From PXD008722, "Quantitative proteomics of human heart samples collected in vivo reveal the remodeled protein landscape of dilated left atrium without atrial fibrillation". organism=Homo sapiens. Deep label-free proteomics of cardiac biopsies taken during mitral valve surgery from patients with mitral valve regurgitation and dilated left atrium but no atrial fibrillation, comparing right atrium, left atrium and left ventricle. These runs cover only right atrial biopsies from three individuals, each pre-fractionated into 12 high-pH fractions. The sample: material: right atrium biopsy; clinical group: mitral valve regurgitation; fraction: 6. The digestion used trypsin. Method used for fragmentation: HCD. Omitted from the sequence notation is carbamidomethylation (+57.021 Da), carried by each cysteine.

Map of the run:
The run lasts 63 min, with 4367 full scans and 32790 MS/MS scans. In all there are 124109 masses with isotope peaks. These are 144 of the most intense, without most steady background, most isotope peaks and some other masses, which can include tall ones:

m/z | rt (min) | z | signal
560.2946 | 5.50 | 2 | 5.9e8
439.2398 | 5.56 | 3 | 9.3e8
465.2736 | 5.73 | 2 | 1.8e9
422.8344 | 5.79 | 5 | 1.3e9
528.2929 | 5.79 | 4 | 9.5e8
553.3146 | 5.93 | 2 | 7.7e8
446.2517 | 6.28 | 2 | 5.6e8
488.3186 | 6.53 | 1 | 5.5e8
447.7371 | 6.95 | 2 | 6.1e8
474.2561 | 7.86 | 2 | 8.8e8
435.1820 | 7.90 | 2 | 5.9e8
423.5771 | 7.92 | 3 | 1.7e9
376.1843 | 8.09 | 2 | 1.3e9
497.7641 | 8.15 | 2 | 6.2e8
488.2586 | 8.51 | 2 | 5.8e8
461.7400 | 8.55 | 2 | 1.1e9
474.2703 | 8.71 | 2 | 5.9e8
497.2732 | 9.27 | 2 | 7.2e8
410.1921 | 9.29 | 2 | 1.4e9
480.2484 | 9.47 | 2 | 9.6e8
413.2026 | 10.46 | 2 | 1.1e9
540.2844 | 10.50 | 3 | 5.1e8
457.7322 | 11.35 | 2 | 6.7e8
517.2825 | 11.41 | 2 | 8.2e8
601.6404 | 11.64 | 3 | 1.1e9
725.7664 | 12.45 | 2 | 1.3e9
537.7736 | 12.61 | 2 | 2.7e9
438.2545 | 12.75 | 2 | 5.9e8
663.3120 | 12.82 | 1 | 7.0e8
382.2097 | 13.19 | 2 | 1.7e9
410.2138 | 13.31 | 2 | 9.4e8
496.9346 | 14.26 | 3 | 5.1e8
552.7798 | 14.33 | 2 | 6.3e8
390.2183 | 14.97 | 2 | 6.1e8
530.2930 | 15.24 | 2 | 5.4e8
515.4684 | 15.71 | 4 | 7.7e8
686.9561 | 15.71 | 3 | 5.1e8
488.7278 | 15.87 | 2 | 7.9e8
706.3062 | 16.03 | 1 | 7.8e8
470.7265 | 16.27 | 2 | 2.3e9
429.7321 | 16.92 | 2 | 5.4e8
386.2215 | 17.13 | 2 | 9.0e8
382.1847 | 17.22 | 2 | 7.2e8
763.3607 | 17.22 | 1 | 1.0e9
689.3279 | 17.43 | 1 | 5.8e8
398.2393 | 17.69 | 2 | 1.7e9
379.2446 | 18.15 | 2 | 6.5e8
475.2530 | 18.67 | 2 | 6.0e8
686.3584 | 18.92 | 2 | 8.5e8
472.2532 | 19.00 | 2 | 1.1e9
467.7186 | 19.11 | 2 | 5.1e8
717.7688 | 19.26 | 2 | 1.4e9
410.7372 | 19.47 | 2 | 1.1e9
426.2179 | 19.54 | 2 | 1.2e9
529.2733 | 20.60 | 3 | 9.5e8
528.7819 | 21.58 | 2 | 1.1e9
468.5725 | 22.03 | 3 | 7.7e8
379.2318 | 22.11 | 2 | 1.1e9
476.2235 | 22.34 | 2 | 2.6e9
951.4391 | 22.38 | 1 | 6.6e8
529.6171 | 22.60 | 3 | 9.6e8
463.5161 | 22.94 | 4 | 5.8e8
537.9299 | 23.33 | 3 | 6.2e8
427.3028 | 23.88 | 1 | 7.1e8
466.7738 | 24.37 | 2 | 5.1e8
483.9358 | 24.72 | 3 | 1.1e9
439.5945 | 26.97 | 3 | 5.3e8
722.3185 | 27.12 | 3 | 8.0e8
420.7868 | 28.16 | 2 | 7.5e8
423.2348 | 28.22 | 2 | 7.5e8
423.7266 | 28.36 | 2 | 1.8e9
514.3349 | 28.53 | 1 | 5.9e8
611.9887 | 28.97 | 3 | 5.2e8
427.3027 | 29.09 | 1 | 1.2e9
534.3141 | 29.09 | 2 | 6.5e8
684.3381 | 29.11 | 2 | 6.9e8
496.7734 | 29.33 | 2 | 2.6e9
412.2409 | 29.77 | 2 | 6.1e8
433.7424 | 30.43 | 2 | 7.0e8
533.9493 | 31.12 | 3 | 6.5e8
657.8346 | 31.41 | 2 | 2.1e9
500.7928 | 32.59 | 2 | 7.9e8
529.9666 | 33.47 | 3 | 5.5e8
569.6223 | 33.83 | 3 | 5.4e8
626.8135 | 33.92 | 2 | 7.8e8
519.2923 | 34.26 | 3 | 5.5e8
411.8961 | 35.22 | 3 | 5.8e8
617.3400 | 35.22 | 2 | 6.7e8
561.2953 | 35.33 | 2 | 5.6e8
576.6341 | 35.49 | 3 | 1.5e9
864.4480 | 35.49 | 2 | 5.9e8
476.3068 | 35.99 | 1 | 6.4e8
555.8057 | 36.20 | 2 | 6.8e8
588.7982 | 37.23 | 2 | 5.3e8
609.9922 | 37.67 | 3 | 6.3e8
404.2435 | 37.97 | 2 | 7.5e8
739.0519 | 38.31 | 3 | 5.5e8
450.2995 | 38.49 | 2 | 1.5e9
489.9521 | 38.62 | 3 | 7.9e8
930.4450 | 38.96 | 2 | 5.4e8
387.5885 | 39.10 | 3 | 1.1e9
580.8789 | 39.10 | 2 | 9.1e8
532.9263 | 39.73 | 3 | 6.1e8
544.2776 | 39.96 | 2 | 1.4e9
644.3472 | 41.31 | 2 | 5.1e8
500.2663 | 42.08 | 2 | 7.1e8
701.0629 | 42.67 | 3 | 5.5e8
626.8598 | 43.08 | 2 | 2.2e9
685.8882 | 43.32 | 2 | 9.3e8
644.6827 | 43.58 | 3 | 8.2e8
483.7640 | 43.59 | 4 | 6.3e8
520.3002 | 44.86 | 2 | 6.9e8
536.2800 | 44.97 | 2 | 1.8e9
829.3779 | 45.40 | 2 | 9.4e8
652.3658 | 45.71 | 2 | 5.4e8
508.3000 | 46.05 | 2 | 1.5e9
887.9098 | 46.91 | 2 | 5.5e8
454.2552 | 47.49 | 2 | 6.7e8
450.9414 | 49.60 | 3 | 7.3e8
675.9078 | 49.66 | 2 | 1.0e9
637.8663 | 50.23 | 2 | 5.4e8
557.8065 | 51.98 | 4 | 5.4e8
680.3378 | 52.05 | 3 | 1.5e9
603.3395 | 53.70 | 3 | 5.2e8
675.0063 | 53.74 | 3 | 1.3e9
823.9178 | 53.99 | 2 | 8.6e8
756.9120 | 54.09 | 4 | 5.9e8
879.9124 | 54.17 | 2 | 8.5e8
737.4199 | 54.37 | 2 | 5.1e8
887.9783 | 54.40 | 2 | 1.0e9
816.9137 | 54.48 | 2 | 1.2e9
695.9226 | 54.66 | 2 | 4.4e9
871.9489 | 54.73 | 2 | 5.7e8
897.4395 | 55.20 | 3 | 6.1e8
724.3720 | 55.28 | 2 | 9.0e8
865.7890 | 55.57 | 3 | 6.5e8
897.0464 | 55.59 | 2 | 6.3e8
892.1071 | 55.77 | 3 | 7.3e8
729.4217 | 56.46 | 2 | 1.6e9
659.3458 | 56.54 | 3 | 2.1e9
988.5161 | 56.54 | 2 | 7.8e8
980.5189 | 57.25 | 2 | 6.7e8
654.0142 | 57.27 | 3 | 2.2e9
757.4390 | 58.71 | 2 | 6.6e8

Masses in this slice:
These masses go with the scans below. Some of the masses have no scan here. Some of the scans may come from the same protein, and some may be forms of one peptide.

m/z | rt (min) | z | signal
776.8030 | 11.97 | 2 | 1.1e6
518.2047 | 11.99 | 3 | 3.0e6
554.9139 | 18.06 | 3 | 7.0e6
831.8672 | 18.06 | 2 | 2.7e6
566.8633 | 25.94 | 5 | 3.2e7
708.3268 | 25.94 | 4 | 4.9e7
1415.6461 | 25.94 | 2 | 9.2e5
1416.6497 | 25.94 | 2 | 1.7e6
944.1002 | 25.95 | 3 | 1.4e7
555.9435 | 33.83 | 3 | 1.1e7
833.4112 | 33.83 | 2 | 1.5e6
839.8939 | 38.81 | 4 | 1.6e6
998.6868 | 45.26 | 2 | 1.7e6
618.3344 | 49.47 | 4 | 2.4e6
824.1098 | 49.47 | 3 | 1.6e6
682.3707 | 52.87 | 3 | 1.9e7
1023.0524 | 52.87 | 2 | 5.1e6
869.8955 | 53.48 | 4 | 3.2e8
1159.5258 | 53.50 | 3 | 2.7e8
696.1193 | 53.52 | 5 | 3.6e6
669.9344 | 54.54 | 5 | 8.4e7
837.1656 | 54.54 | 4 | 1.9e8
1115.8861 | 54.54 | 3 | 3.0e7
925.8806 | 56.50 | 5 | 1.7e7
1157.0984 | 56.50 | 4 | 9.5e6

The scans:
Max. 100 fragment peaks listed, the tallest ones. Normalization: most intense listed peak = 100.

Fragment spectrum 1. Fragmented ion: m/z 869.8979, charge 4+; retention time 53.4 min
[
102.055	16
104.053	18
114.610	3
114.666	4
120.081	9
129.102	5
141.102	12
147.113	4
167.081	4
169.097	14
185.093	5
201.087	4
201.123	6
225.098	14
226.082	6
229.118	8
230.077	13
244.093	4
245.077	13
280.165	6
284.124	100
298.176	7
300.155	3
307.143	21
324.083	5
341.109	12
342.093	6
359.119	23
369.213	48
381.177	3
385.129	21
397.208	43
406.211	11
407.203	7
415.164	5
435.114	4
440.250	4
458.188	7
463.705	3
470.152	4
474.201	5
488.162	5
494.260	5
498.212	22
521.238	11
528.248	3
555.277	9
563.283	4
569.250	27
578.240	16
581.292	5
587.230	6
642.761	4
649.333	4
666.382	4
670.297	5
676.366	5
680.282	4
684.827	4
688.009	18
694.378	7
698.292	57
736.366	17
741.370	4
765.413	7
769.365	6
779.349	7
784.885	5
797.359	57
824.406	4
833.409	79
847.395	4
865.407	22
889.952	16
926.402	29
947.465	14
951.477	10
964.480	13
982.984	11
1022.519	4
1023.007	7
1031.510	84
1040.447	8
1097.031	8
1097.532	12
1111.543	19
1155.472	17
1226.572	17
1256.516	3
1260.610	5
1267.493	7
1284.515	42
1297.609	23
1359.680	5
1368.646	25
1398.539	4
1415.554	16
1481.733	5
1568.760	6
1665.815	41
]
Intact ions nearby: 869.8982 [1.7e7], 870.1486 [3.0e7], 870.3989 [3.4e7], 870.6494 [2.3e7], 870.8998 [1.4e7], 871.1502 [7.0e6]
Plausible peptides:
#1 SHCIAEVENDEMPADLPSLAADFVESKDVCK - firm
From: Albumin (ALB, P02768)
Labelled peaks:
  284.12 int. PAD
  1031.51 y19++
  833.41 y15++
  698.29 b6
  797.36 b7
  369.21 int. PSLA
  397.21 int. PADL
  1284.52 b11
  1665.82 y15
  926.40 b8
  569.25 b5
  1368.65 y12
  359.12 int. END
  1297.61 y11
  498.21 b4
  865.41 y7
  385.13 b3
  307.14 y2
  1111.54 y9
  688.01 y19+++
  104.05 imm. M
  1155.47 b10
  1226.57 y10
  736.37 y6
  102.06 imm. E
  1415.55 b12
  889.95 y16++
  578.24 b10++
  225.10 b2
  947.47 y17++
  169.10 int. PA
  245.08 int. DE
  964.48 y8
  230.08 int. ND
  141.10 int. PA-CO
  341.11 int. END-H2O
  1097.53 y20++ isotope
  406.21 y3
  521.24 y4
  982.98 y18++
  555.28 int. PSLAAD
  120.08 imm. F
  1040.45 b9
  229.12 int. EV
  1097.03 y20++
  1267.49 b11-NH3
  458.19 int. VEND
  298.18 int. LPS
  1023.01 y19-NH3++
  779.35 b7-H2O
  1568.76 y14
  769.37 a7
  280.17 int. LPS-H2O
  201.12 int. SL
  226.08 int. EN-H2O
  1481.73 y13
  581.29 int. PADLPS
  488.16 int. ENDE
  415.16 int. MPAD
  784.89 y14++
  494.26 int. PADLP
  129.10 y1-H2O
  670.30 a6
  185.09 int. PS
  474.20 int. CIAE
  649.33 y5
  684.83 y12++
  741.37 y13++
  642.76 b11++
  824.41 y15-H2O++
  1398.54 b12-NH3
  167.08 int. PS-H2O
  147.11 y1
  440.25 int. PSLAA
  847.40 y7-H2O
  201.09 int. AE
  244.09 int. EN
  680.28 b6-H2O
  1256.52 a11
  300.16 int. AEV
  463.71 b8++

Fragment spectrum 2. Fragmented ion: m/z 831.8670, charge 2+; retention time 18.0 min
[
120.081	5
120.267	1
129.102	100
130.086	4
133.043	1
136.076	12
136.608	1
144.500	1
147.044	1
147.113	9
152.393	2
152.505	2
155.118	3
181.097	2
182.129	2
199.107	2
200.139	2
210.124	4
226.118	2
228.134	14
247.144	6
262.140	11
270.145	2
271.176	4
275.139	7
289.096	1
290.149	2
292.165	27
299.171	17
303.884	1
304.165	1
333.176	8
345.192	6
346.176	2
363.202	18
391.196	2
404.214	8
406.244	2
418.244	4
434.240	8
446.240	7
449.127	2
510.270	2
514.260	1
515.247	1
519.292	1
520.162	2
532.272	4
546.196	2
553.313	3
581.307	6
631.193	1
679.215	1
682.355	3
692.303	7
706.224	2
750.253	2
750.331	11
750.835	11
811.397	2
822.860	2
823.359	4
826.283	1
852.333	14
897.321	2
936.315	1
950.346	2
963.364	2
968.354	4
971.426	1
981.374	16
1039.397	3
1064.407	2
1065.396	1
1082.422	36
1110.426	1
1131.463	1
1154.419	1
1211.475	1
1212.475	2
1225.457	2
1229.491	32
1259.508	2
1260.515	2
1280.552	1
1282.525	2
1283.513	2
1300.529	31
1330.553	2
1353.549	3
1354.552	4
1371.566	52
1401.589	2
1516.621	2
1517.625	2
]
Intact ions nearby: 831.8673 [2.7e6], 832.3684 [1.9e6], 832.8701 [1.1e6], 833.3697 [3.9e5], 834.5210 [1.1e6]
Plausible peptides:
#1 YKAAFTECCQAADK - firm
From: Albumin (ALB, P02768)
Labelled peaks:
  129.10 y1-H2O
  1371.57 y12
  1082.42 y9
  1229.49 y10
  1300.53 y11
  292.17 b2
  363.20 b3
  981.37 y8
  852.33 y7
  136.08 imm. Y
  750.84 y13++ isotope
  262.14 y2
  750.33 y13++
  147.11 y1
  333.18 y3
  404.21 y4
  434.24 b4
  692.30 y6
  275.14 b2-NH3
  581.31 b5
  345.19 b3-H2O
  120.08 imm. F
  130.09 y1-NH3
  532.27 y5
  823.36 prec-NH3++
  418.24 int. KAAF
  271.18 int. KAA
  1354.55 y12-H2O isotope
  682.36 b6
  553.31 a5
  1353.55 y12-H2O
  449.13 int. CCQ
  1517.63 b13 isotope
  520.16 int. CCQA
  1401.59 b12
  1516.62 b13
  811.40 b7
  290.15 int. AAF
  1330.55 b11
  1212.48 y10-NH3
  963.36 y8-H2O
  406.24 a4
  822.86 prec-H2O++
  346.18 b3-NH3
  391.20 int. AAFT
  1064.41 y9-H2O
  200.14 int. KA
  1260.52 b10 isotope
  1282.53 y11-H2O
  1259.51 b10
  515.25 y5-NH3
  971.43 b8
  1065.40 y9-NH3
  1211.48 y10-H2O
  514.26 y5-H2O
  289.10 int. CQ
  133.04 imm. C(cam)
  1131.46 b9

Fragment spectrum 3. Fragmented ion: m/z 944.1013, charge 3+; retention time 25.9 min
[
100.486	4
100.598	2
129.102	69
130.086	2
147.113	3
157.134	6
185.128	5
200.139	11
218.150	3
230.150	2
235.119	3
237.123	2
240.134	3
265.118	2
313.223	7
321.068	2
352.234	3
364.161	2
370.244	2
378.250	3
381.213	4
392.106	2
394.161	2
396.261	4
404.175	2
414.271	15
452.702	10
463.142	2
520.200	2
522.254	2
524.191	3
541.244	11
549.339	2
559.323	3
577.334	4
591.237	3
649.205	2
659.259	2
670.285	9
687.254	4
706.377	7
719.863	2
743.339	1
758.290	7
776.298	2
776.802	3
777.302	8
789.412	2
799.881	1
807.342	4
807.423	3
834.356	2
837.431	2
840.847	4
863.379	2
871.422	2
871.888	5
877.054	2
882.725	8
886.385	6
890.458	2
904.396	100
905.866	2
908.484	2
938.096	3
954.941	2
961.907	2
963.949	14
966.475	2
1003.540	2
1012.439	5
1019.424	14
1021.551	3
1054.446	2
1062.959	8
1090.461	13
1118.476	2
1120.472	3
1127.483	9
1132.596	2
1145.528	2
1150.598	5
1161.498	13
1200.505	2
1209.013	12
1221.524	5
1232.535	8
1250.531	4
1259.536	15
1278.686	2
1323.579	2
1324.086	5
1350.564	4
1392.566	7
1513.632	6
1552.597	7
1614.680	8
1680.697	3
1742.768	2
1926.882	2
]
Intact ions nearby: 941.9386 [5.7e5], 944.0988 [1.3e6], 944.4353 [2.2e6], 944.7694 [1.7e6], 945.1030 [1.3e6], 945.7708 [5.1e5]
Plausible peptides:
#1 LAKTYETTLEKCCAAADPHECYAK - firm
From: Albumin (ALB, P02768)
Labelled peaks:
  904.40 y7
  129.10 y1-H2O
  414.27 b4
  1259.54 y21++
  1019.42 y8
  963.95 b17++
  1090.46 y9
  1161.50 y10
  1209.01 y20++
  200.14 y2-H2O
  541.24 y4
  452.70 y7++
  670.29 y5
  1127.48 y19++
  882.73 y22+++
  1232.54 y11
  1062.96 y18++
  313.22 b3
  1552.60 y13
  758.29 int. PHECYA
  706.38 b6
  1392.57 y12
  886.39 y7-H2O
  157.13 a2
  1150.60 b10
  1324.09 y22++ isotope
  185.13 b2
  1012.44 y17++
  577.33 b5
  807.34 y6
  687.25 int. PHECY
  840.85 y14++
  396.26 b4-H2O
  1250.53 y21-H2O++
  381.21 y3
  147.11 y1
  776.80 y13++
  1021.55 b9
  938.10 prec-H2O+++
  559.32 b5-H2O
  807.42 b7
  524.19 int. PHEC
  218.15 y2
  1680.70 y14
  235.12 int. PH
  961.91 y16++
  394.16 int. TYE
  265.12 int. TY
  789.41 b7-H2O
  1926.88 b17
  392.11 int. CCA
  1118.48 y19-H2O++
  520.20 int. KCCA
  130.09 y1-NH3
  230.15 int. KT
  1003.54 b9-H2O
  1132.60 b10-H2O
  237.12 int. TY-CO
  1054.45 y18-NH3++
  463.14 int. CCAA
  364.16 int. PHE
  719.86 b12++
  321.07 int. CC
  1323.58 y22++
  890.46 b8-H2O
  549.34 a5
  404.18 y6++
  1200.51 y20-NH3++
  954.94 b17-H2O++
  1145.53 b20++
  1278.69 b11
  522.25 int. KTYE
  799.88 b13++

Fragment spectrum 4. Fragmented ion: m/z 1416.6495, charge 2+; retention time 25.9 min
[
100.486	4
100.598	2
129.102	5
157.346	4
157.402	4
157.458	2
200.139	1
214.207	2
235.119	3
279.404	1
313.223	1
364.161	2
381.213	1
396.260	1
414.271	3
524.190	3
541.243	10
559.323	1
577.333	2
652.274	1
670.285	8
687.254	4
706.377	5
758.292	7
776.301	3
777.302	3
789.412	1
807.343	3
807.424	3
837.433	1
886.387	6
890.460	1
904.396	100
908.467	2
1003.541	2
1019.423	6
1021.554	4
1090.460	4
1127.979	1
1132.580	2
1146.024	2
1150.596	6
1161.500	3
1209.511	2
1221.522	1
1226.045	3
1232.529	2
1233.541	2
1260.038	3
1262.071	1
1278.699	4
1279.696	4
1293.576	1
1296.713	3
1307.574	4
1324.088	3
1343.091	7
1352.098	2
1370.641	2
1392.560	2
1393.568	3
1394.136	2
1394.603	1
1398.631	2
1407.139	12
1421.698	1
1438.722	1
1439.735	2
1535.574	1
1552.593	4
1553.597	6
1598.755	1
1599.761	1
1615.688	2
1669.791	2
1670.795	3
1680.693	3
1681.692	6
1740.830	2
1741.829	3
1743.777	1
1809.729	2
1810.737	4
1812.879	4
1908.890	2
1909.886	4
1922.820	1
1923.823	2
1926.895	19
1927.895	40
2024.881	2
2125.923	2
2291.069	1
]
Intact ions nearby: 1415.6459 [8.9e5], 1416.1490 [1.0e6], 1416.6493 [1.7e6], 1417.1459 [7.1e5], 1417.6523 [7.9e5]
Plausible peptides:
#1 LAKTYETTLEKCCAAADPHECYAK as its M+2 isotope - firm
From: Albumin (ALB, P02768)
Labelled peaks:
  904.40 y7
  1927.90 b17 isotope
  1926.90 b17
  1407.14 prec-NH3++
  541.24 y4
  670.29 y5
  758.29 int. PHECYA
  1150.60 b10
  1019.42 y8
  1553.60 y13 isotope
  886.39 y7-H2O
  1681.69 y14 isotope
  129.10 y1-H2O
  706.38 b6
  1810.74 y15 isotope
  1090.46 y9
  1279.70 b11 isotope
  687.25 int. PHECY
  1021.55 b9
  1909.89 b17-H2O isotope
  1278.70 b11
  1552.59 y13
  1161.50 y10
  807.34 y6
  1741.83 b15 isotope
  1680.69 y14
  524.19 int. PHEC
  414.27 b4
  1393.57 y12 isotope
  1670.80 b14 isotope
  235.12 int. PH
  807.42 b7
  908.47 b8
  1809.73 y15
  1392.56 y12
  1003.54 b9-H2O
  577.33 b5
  1923.82 y16 isotope
  1439.74 b12 isotope
  1908.89 b17-H2O
  1132.58 b10-H2O
  1233.54 y11 isotope
  1740.83 b15
  364.16 int. PHE
  1669.79 b14
  1232.53 y11
  1535.57 y13-NH3
  890.46 b8-H2O
  313.22 b3
  559.32 b5-H2O
  1599.76 b13 isotope
  789.41 b7-H2O
  1421.70 b12-NH3
  381.21 y3
  652.27 y5-H2O
  1598.76 b13
  1922.82 y16
  200.14 y2-H2O
  1438.72 b12
  396.26 b4-H2O

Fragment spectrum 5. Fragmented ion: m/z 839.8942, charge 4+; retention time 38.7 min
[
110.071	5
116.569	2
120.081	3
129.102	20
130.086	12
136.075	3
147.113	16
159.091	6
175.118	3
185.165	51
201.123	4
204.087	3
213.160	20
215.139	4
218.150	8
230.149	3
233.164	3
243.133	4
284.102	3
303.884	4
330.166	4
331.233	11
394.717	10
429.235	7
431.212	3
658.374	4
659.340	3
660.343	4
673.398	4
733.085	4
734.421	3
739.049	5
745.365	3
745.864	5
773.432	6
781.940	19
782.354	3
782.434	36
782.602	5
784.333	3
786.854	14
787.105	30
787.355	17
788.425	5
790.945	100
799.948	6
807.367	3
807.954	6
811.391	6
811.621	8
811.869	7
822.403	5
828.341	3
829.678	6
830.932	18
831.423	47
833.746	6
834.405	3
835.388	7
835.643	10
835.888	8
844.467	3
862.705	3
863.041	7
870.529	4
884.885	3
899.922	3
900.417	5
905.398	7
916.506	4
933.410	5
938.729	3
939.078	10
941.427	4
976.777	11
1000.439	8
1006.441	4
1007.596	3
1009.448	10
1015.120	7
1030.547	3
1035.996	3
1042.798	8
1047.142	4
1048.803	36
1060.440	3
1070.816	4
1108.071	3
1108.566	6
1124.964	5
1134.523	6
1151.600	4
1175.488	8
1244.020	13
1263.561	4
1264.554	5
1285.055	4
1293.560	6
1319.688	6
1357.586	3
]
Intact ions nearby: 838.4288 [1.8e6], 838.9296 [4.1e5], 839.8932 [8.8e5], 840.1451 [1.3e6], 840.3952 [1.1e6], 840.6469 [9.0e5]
Plausible peptides: unassigned

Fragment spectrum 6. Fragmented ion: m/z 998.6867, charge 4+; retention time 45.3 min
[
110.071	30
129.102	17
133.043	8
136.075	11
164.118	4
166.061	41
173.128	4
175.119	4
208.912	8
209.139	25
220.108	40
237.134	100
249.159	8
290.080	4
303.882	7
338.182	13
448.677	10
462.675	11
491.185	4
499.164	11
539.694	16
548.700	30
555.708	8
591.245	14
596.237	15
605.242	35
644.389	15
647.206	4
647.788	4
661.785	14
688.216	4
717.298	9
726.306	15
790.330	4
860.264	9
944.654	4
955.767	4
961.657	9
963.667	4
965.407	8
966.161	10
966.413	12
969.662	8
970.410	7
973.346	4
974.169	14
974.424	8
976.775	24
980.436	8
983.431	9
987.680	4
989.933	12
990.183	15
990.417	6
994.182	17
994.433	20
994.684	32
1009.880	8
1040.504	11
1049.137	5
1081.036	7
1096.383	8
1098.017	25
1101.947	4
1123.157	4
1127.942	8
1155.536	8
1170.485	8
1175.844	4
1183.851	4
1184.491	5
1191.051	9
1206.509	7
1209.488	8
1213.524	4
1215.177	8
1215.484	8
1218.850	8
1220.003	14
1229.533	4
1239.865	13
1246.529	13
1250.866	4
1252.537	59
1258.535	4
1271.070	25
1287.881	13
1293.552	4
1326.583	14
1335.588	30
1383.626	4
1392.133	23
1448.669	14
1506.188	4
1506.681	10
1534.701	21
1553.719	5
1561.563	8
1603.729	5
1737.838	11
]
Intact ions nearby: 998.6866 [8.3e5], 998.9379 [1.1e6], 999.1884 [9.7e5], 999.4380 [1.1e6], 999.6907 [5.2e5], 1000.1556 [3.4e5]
Plausible peptides: none found

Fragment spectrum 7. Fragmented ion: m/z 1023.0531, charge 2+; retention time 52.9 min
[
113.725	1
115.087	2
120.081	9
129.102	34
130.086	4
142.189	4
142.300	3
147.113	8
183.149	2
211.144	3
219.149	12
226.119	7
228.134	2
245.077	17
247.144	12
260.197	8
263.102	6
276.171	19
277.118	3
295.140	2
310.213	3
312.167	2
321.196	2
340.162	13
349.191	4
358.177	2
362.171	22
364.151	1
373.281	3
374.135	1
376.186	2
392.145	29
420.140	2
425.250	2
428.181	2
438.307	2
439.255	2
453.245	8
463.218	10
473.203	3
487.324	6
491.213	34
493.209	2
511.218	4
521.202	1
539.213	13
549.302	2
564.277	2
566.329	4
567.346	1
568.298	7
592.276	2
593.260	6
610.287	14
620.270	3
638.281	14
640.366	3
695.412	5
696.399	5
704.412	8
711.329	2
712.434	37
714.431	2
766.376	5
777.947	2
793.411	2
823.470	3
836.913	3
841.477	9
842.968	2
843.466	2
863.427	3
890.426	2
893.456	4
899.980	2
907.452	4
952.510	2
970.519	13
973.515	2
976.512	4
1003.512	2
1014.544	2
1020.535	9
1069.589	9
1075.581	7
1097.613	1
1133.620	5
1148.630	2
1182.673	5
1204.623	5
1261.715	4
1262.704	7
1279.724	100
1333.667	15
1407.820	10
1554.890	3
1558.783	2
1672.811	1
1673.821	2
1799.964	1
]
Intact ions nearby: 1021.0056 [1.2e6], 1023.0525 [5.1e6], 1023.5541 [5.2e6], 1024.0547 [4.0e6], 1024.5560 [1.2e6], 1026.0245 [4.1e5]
Plausible peptides:
#1 VFDEFKPLVEEPQNLIK - firm
From: Albumin (ALB, P02768)
Labelled peaks:
  1279.72 y11
  712.43 y6
  491.21 b4
  129.10 y1-H2O
  392.15 int. FDE
  362.17 b3
  276.17 int. FK
  245.08 int. DE
  1333.67 b11
  610.29 a5
  638.28 b5
  340.16 int. PQN
  970.52 y8
  539.21 int. FDEF
  219.15 a2
  247.14 b2
  463.22 a4
  1407.82 y12
  1069.59 y9
  120.08 imm. F
  841.48 y7
  453.25 int. PQNL
  147.11 y1
  260.20 y2
  704.41 y12++
  1075.58 b9
  1262.70 y11-NH3
  226.12 int. PQ
  568.30 int. PLVEE
  487.32 y4
  263.10 int. FD
  1204.62 b10
  695.41 y6-NH3
  766.38 b6
  1182.67 y10
  566.33 int. PQNLI
  1261.72 y11-H2O
  976.51 b8
  893.46 b15++
  130.09 y1-NH3
  373.28 y3
  277.12 int. EF
  1554.89 y13
  640.37 y11++
  211.14 int. PL
  863.43 b7
  310.21 int. PLV
  473.20 b4-H2O
  620.27 b5-H2O
  836.91 b14++
  823.47 y7-H2O
  439.26 int. PLVE
  899.98 y15++
  438.31 int. KPLV
  1014.54 prec-NH3++
  973.52 y16++
  952.51 y8-H2O
  1673.82 b14 isotope
  183.15 int. PL-CO
  1558.78 b13
  777.95 y13++
  228.13 int. NL
  1672.81 b14
  374.14 int. FDE-H2O

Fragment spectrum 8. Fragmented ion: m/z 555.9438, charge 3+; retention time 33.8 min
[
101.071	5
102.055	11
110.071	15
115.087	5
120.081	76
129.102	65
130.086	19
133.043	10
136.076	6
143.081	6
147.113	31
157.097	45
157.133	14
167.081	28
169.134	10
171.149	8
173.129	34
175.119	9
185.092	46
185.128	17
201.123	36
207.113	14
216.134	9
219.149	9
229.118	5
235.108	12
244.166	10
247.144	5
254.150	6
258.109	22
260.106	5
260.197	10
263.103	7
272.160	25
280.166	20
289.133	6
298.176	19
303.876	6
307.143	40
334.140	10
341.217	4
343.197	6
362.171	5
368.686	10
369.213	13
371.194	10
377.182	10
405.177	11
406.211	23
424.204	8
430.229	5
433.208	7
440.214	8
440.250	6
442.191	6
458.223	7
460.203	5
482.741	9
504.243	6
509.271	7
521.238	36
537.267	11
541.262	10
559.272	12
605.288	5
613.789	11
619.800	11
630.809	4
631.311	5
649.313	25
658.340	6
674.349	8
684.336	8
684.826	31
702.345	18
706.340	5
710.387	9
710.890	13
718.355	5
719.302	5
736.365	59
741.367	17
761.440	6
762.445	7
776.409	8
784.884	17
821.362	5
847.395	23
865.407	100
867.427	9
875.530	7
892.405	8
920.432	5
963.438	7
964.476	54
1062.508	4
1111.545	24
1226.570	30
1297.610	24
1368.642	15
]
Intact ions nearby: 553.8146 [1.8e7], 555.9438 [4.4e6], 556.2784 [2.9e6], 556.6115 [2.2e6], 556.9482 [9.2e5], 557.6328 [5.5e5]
Against scan 1, this peptide measures about 1810.75 Da lighter. The peaks in common include that scan's y8, y9, y10, y11, y12, y12++, y13++ and y14++.
Plausible peptides:
#1 PSLAADFVESKDVCK - firm
From: Albumin (ALB, P02768)
Labelled peaks:
  865.41 y7
  120.08 imm. F
  129.10 y1-H2O
  736.37 y6
  964.48 y8
  185.09 b2
  157.10 a2
  307.14 y2
  201.12 int. SL
  521.24 y4
  173.13 int. SL-CO
  684.83 y12++
  147.11 y1
  1226.57 y10
  167.08 b2-H2O
  649.31 y11++
  272.16 int. SLA
  1111.55 y9
  1297.61 y11
  406.21 y3
  847.40 y7-H2O
  258.11 int. AAD
  280.17 b3-H2O
  130.09 y1-NH3
  298.18 b3
  702.35 b7
  784.88 y14++
  741.37 y13++
  185.13 int. LA
  1368.64 y12
  157.13 int. LA-CO
  369.21 b4
  235.11 int. DF-CO
  613.79 y10++
  102.06 imm. E
  405.18 int. AADF
  537.27 b6-H2O
  368.69 y6++
  133.04 imm. C(cam)
  334.14 int. ADF
  371.19 int. LAAD
  219.15 int. FV-CO
  216.13 int. SK
  482.74 y8++
  424.20 y7-H2O++
  674.35 a7
  684.34 b7-H2O
  263.10 int. DF
  433.21 y7++
  440.25 b5
  254.15 int. SLA-H2O
  143.08 int. AA
  289.13 y2-H2O
  343.20 int. KDV
  247.14 int. FV
  460.20 int. ESKD
  631.31 b12++ isotope
  115.09 int. AA-CO
  430.23 int. SKDV
  260.11 int. VC
  229.12 int. VE
  718.36 y6-H2O
  362.17 int. DFV
  341.22 a4
  630.81 b12++

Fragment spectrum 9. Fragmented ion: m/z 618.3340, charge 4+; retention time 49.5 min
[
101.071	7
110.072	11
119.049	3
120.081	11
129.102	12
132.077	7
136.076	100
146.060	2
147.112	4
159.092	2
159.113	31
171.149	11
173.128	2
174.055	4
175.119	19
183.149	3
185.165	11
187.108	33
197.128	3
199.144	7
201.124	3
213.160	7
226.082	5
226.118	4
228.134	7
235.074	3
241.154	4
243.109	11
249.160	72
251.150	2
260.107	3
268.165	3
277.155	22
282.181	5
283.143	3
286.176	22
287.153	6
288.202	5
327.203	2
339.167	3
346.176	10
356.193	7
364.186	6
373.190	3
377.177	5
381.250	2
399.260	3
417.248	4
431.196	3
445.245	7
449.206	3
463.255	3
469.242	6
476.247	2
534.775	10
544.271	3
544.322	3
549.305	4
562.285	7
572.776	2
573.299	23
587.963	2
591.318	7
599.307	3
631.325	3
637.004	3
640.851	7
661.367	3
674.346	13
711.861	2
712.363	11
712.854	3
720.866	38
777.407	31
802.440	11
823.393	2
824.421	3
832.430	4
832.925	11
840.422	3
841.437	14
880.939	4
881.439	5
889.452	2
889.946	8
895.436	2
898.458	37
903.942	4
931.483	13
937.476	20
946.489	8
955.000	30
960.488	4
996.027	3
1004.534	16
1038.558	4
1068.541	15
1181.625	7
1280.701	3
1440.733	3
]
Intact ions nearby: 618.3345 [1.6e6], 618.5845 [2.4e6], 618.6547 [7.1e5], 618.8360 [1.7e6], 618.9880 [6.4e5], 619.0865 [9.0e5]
Plausible peptides:
#1 YLSVVLNQLCVLHEKTPVSDR - firm
From: Albumin (ALB, P02768)
Labelled peaks:
  136.08 imm. Y
  249.16 a2
  720.87 y12++
  898.46 y15++
  187.11 int. SV
  159.11 int. SV-CO
  777.41 y13++
  955.00 y16++
  573.30 y5
  277.16 b2
  286.18 int. SVV
  175.12 y1
  1004.53 y17++
  1068.54 y9
  841.44 y14++
  931.48 y8
  674.35 y6
  185.17 int. VL-CO
  802.44 y7
  110.07 imm. H
  171.15 int. VV-CO
  243.11 int. NQ
  832.93 y14-NH3++
  534.78 y9++
  346.18 b3-H2O
  946.49 y16-NH3++
  889.95 y15-NH3++
  228.13 int. LN
  591.32 y10++
  101.07 imm. Q
  199.14 int. VV
  356.19 int. LNQ
  640.85 y11++
  213.16 int. VL
  1181.63 y10
  445.25 b4-H2O
  364.19 b3
  287.15 y5++
  377.18 y3
  832.43 y14-H2O++
  1440.73 y12
  201.12 int. LS
  996.03 y17-NH3++
  399.26 int. LSVV
  463.26 b4
  260.11 int. CV
  268.17 int. SVV-H2O
  373.19 int. LCV
  599.31 y15+++
  637.00 y16+++
  197.13 int. PV
  1280.70 y11
  251.15 int. LH
  327.20 int. VLN
  173.13 int. LS-CO
  476.25 y4
  711.86 y12-H2O++
  889.45 y15-H2O++

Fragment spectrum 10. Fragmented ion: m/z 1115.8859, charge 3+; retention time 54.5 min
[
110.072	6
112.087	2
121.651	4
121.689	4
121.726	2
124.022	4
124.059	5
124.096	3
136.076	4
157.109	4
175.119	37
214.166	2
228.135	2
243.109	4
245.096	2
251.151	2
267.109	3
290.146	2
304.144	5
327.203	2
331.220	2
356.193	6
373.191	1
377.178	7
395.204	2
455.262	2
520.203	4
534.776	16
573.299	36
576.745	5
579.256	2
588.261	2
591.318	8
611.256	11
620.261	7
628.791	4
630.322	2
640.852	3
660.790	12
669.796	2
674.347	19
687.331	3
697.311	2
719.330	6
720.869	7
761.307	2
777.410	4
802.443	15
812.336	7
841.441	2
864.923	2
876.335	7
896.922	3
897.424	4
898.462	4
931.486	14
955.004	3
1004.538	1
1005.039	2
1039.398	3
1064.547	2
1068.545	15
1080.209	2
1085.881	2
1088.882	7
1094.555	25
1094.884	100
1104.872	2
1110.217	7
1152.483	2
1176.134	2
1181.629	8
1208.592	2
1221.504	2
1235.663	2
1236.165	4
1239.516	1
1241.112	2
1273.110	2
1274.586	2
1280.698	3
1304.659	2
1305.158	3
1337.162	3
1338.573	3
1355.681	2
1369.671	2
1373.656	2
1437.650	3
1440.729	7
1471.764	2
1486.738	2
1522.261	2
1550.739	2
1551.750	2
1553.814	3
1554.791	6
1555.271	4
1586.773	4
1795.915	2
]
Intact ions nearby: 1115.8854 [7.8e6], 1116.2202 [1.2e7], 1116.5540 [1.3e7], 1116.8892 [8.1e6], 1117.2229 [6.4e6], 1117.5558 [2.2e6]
Compared with scan 9, this peptide measures about 875.33 Da heavier. The peaks in common include that scan's y11++, y12, y12++, y13++, y14++, y15++, y16++ and y17++. Moved by the same mass: scan 9's b2 to 1152.48 (b9 here), b3 to 1239.52 (b10 here), b4 to 1338.57 (b11 here).
Plausible peptides:
#1 RM(ox)PCAEDYLSVVLNQLCVLHEKTPVSDR - firm
From: Albumin (ALB, P02768)
Labelled peaks:
  175.12 y1
  573.30 y5
  1094.56 prec-CH4SO+++
  674.35 y6
  534.78 y9++
  802.44 y7
  1068.55 y9
  931.49 y8
  660.79 b11-H2O++
  611.26 b10-H2O++
  1181.63 y10
  591.32 y10++
  1110.22 prec-NH3+++
  812.34 b7-CH4SO
  1440.73 y12
  876.34 b7
  620.26 b10++
  377.18 y3
  720.87 y12++
  719.33 b12++
  110.07 imm. H
  356.19 int. LNQ
  576.75 b9++
  304.14 b2
  157.11 y1-H2O
  243.11 int. NQ
  777.41 y13++
  136.08 imm. Y
  520.20 b8++
  1236.17 y21++ isotope
  897.42 b15++ isotope
  898.46 y15++
  1586.77 y27-NH3++
  640.85 y11++
  1553.81 y13
  1280.70 y11
  896.92 b15++
  955.00 y16++
  1338.57 b11
  1437.65 b12
  267.11 int. HE
  1039.40 b8
  669.80 b11++
  1373.66 b12-CH4SO
  1235.66 y21++
  112.09 imm. R-NH3
  1274.59 b11-CH4SO
  290.15 y2
  1551.75 b13 isotope
  1221.50 b10-H2O
  1005.04 y17++ isotope
  1152.48 b9
  761.31 b6
  455.26 int. VLNQ
  841.44 y14++
  1550.74 b13
  1486.74 b13-CH4SO
  1795.92 y15
  697.31 b6-CH4SO
  327.20 int. VLN
  251.15 int. LH
  395.20 int. HEK
  228.14 int. LN
  245.10 int. M(ox)P
  373.19 int. LCV
  1239.52 b10
  1004.54 y17++

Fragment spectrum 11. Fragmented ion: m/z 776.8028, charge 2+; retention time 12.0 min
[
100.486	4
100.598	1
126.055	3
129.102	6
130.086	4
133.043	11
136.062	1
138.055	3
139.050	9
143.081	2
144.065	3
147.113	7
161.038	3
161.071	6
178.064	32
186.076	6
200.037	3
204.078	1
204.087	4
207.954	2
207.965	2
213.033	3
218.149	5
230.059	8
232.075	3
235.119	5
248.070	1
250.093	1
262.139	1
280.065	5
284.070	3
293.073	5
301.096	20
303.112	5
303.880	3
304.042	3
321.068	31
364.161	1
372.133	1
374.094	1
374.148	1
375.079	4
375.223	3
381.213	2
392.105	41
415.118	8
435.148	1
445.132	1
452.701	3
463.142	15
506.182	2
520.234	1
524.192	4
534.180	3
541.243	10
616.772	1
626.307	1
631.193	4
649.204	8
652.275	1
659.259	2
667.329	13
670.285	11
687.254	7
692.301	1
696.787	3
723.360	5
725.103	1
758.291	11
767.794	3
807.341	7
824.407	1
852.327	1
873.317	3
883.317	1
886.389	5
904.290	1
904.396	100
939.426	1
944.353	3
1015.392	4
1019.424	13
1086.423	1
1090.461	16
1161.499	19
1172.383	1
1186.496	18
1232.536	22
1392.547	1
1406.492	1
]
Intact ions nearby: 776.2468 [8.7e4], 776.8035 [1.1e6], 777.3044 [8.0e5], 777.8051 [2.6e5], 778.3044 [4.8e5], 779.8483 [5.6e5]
Compared with scan 3, the neutral mass is about 1277.69 Da lighter. Recurring here: scan 3's y5, y6, y7, y7++, y8, y9, y10 and y11. Moved by the same mass: scan 3's b17 to 649.20 (b6 here).
Plausible peptides:
#1 CCAAADPHECYAK - firm
From: Albumin (ALB, P02768)
Labelled peaks:
  904.40 y7
  392.11 b3
  321.07 b2
  1232.54 y11
  1161.50 y10
  1090.46 y9
  463.14 b4
  1019.42 y8
  758.29 int. PHECYA
  133.04 a1
  670.29 y5
  541.24 y4
  649.20 b6
  687.25 int. PHECY
  807.34 y6
  147.11 y1
  129.10 y1-H2O
  886.39 y7-H2O
  293.07 a2
  235.12 int. PH
  303.11 int. CAA
  218.15 y2
  524.19 int. PHEC
  631.19 b6-H2O
  130.09 y1-NH3
  232.08 int. CA
  696.79 y12++
  452.70 y7++
  767.79 prec-H2O++
  534.18 b5
  381.21 y3
  506.18 a5
  143.08 int. AA
  616.77 y11++
  883.32 b8
  204.08 int. CA-CO
  652.28 y5-H2O
  364.16 int. PHE
  435.15 a4
  1406.49 b12
  374.15 int. CAAA
  445.13 b4-H2O
  374.09 b3-H2O
  1172.38 b10

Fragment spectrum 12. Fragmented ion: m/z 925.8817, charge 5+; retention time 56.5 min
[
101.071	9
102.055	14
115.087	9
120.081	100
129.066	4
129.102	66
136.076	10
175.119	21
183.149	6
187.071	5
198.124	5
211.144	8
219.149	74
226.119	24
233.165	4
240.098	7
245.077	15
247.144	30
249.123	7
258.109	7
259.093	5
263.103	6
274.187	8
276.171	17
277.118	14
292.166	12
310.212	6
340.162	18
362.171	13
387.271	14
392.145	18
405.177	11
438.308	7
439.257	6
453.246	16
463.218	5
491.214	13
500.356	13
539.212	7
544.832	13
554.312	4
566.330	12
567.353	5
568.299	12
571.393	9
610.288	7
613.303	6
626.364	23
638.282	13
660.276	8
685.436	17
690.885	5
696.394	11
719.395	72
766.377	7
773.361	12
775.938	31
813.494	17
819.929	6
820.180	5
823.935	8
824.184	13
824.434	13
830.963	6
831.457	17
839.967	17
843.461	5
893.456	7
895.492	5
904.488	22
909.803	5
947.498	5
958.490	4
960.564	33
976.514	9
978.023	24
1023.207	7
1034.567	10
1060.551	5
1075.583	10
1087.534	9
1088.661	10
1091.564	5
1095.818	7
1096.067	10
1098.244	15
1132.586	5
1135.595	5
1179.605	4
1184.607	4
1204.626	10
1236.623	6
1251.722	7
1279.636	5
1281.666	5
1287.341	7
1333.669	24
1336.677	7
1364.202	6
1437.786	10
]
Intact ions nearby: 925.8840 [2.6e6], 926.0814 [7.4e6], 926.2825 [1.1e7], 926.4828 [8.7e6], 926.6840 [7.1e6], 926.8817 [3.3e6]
Relative to scan 7, the neutral mass is about 2580.28 Da heavier. Recurring here: scan 7's b4, b5, b6, b8, b9, b10, b11 and b15++.
Plausible peptides:
#1 VFDEFKPLVEEPQNLIKQNCELFEQLGEYKFQNALLVR - firm
From: Albumin (ALB, P02768)
Labelled peaks:
  120.08 imm. F
  219.15 a2
  719.40 y12++
  960.56 y8
  775.94 y13++
  247.14 b2
  978.02 y16++
  1333.67 b11
  226.12 int. PQ
  626.36 y10++
  904.49 y15++
  175.12 y1
  392.15 int. FDE
  340.16 int. PQN
  839.97 y14++
  685.44 y6
  276.17 int. FK
  831.46 y14-NH3++
  813.49 y7
  453.25 int. PQNL
  1098.24 y27+++
  245.08 int. DE
  102.06 imm. E
  387.27 y3
  277.12 int. EF
  638.28 b5
  491.21 b4
  500.36 y4
  362.17 b3
  544.83 y9++
  566.33 int. PQNLI
  568.30 int. PLVEE
  292.17 int. YK
  405.18 int. FEQ
  1075.58 b9
  1204.63 b10
  1437.79 y12
  1088.66 y9
  136.08 imm. Y
  1034.57 y17++
  571.39 y5
  976.51 b8
  101.07 imm. Q
  274.19 y2
  211.14 int. PL
  1251.72 y10
  766.38 b6
  438.31 int. KPLV
  240.10 int. EQ-H2O
  539.21 int. FDEF
  610.29 a5
  258.11 int. EQ
  893.46 b15++
  1023.21 y25+++
  249.12 int. EF-CO
  1287.34 y32+++
  310.21 int. PLV
  830.96 y14-H2O++
  1364.20 y22++
  183.15 int. PL-CO
  263.10 int. FD
  439.26 int. PLVE
  690.89 y11++
  1279.64 b21++
  947.50 y23+++
  895.49 y15-H2O++
  909.80 y22+++
  198.12 int. PQ-CO
  463.22 a4
  187.07 int. GE
  259.09 int. EE

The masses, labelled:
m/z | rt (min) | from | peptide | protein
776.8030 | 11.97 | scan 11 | CCAAADPHECYAK | ALB
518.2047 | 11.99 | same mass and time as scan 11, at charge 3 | CCAAADPHECYAK | ALB
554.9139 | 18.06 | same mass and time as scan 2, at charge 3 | YKAAFTECCQAADK | ALB
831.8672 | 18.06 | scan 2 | YKAAFTECCQAADK | ALB
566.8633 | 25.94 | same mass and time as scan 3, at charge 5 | LAKTYETTLEKCCAAADPHECYAK | ALB
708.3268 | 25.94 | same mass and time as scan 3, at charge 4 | LAKTYETTLEKCCAAADPHECYAK | ALB
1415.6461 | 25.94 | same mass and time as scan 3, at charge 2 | LAKTYETTLEKCCAAADPHECYAK | ALB
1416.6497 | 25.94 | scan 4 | LAKTYETTLEKCCAAADPHECYAK as its M+2 isotope | ALB
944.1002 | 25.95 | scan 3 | LAKTYETTLEKCCAAADPHECYAK | ALB
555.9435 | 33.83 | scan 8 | PSLAADFVESKDVCK | ALB
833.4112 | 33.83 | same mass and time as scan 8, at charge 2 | PSLAADFVESKDVCK | ALB
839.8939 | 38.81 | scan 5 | unknown | -
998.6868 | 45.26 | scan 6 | unknown | -
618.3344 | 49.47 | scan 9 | YLSVVLNQLCVLHEKTPVSDR | ALB
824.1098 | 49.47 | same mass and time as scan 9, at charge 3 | YLSVVLNQLCVLHEKTPVSDR | ALB
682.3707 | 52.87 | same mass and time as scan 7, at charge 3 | VFDEFKPLVEEPQNLIK | ALB
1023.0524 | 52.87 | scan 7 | VFDEFKPLVEEPQNLIK | ALB
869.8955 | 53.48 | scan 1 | SHCIAEVENDEMPADLPSLAADFVESKDVCK | ALB
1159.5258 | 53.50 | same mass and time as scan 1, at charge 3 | SHCIAEVENDEMPADLPSLAADFVESKDVCK | ALB
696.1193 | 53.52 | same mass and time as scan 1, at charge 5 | SHCIAEVENDEMPADLPSLAADFVESKDVCK | ALB
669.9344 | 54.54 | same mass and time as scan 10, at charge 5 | RM(ox)PCAEDYLSVVLNQLCVLHEKTPVSDR | ALB
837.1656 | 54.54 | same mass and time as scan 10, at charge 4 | RM(ox)PCAEDYLSVVLNQLCVLHEKTPVSDR | ALB
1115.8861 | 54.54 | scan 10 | RM(ox)PCAEDYLSVVLNQLCVLHEKTPVSDR | ALB
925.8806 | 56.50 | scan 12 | VFDEFKPLVEEPQNLIKQNCELFEQLGEYKFQNALLVR | ALB
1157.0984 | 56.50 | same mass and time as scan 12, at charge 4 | VFDEFKPLVEEPQNLIKQNCELFEQLGEYKFQNALLVR | ALB

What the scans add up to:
- Scans 1, 2, 3, 4, 7, 8, 9, 10, 11 and 12: 9 peptides of Albumin (ALB, P02768). These scans cover residues 185-198, 311-341, 373-434 and 469-496 of its 609 residues.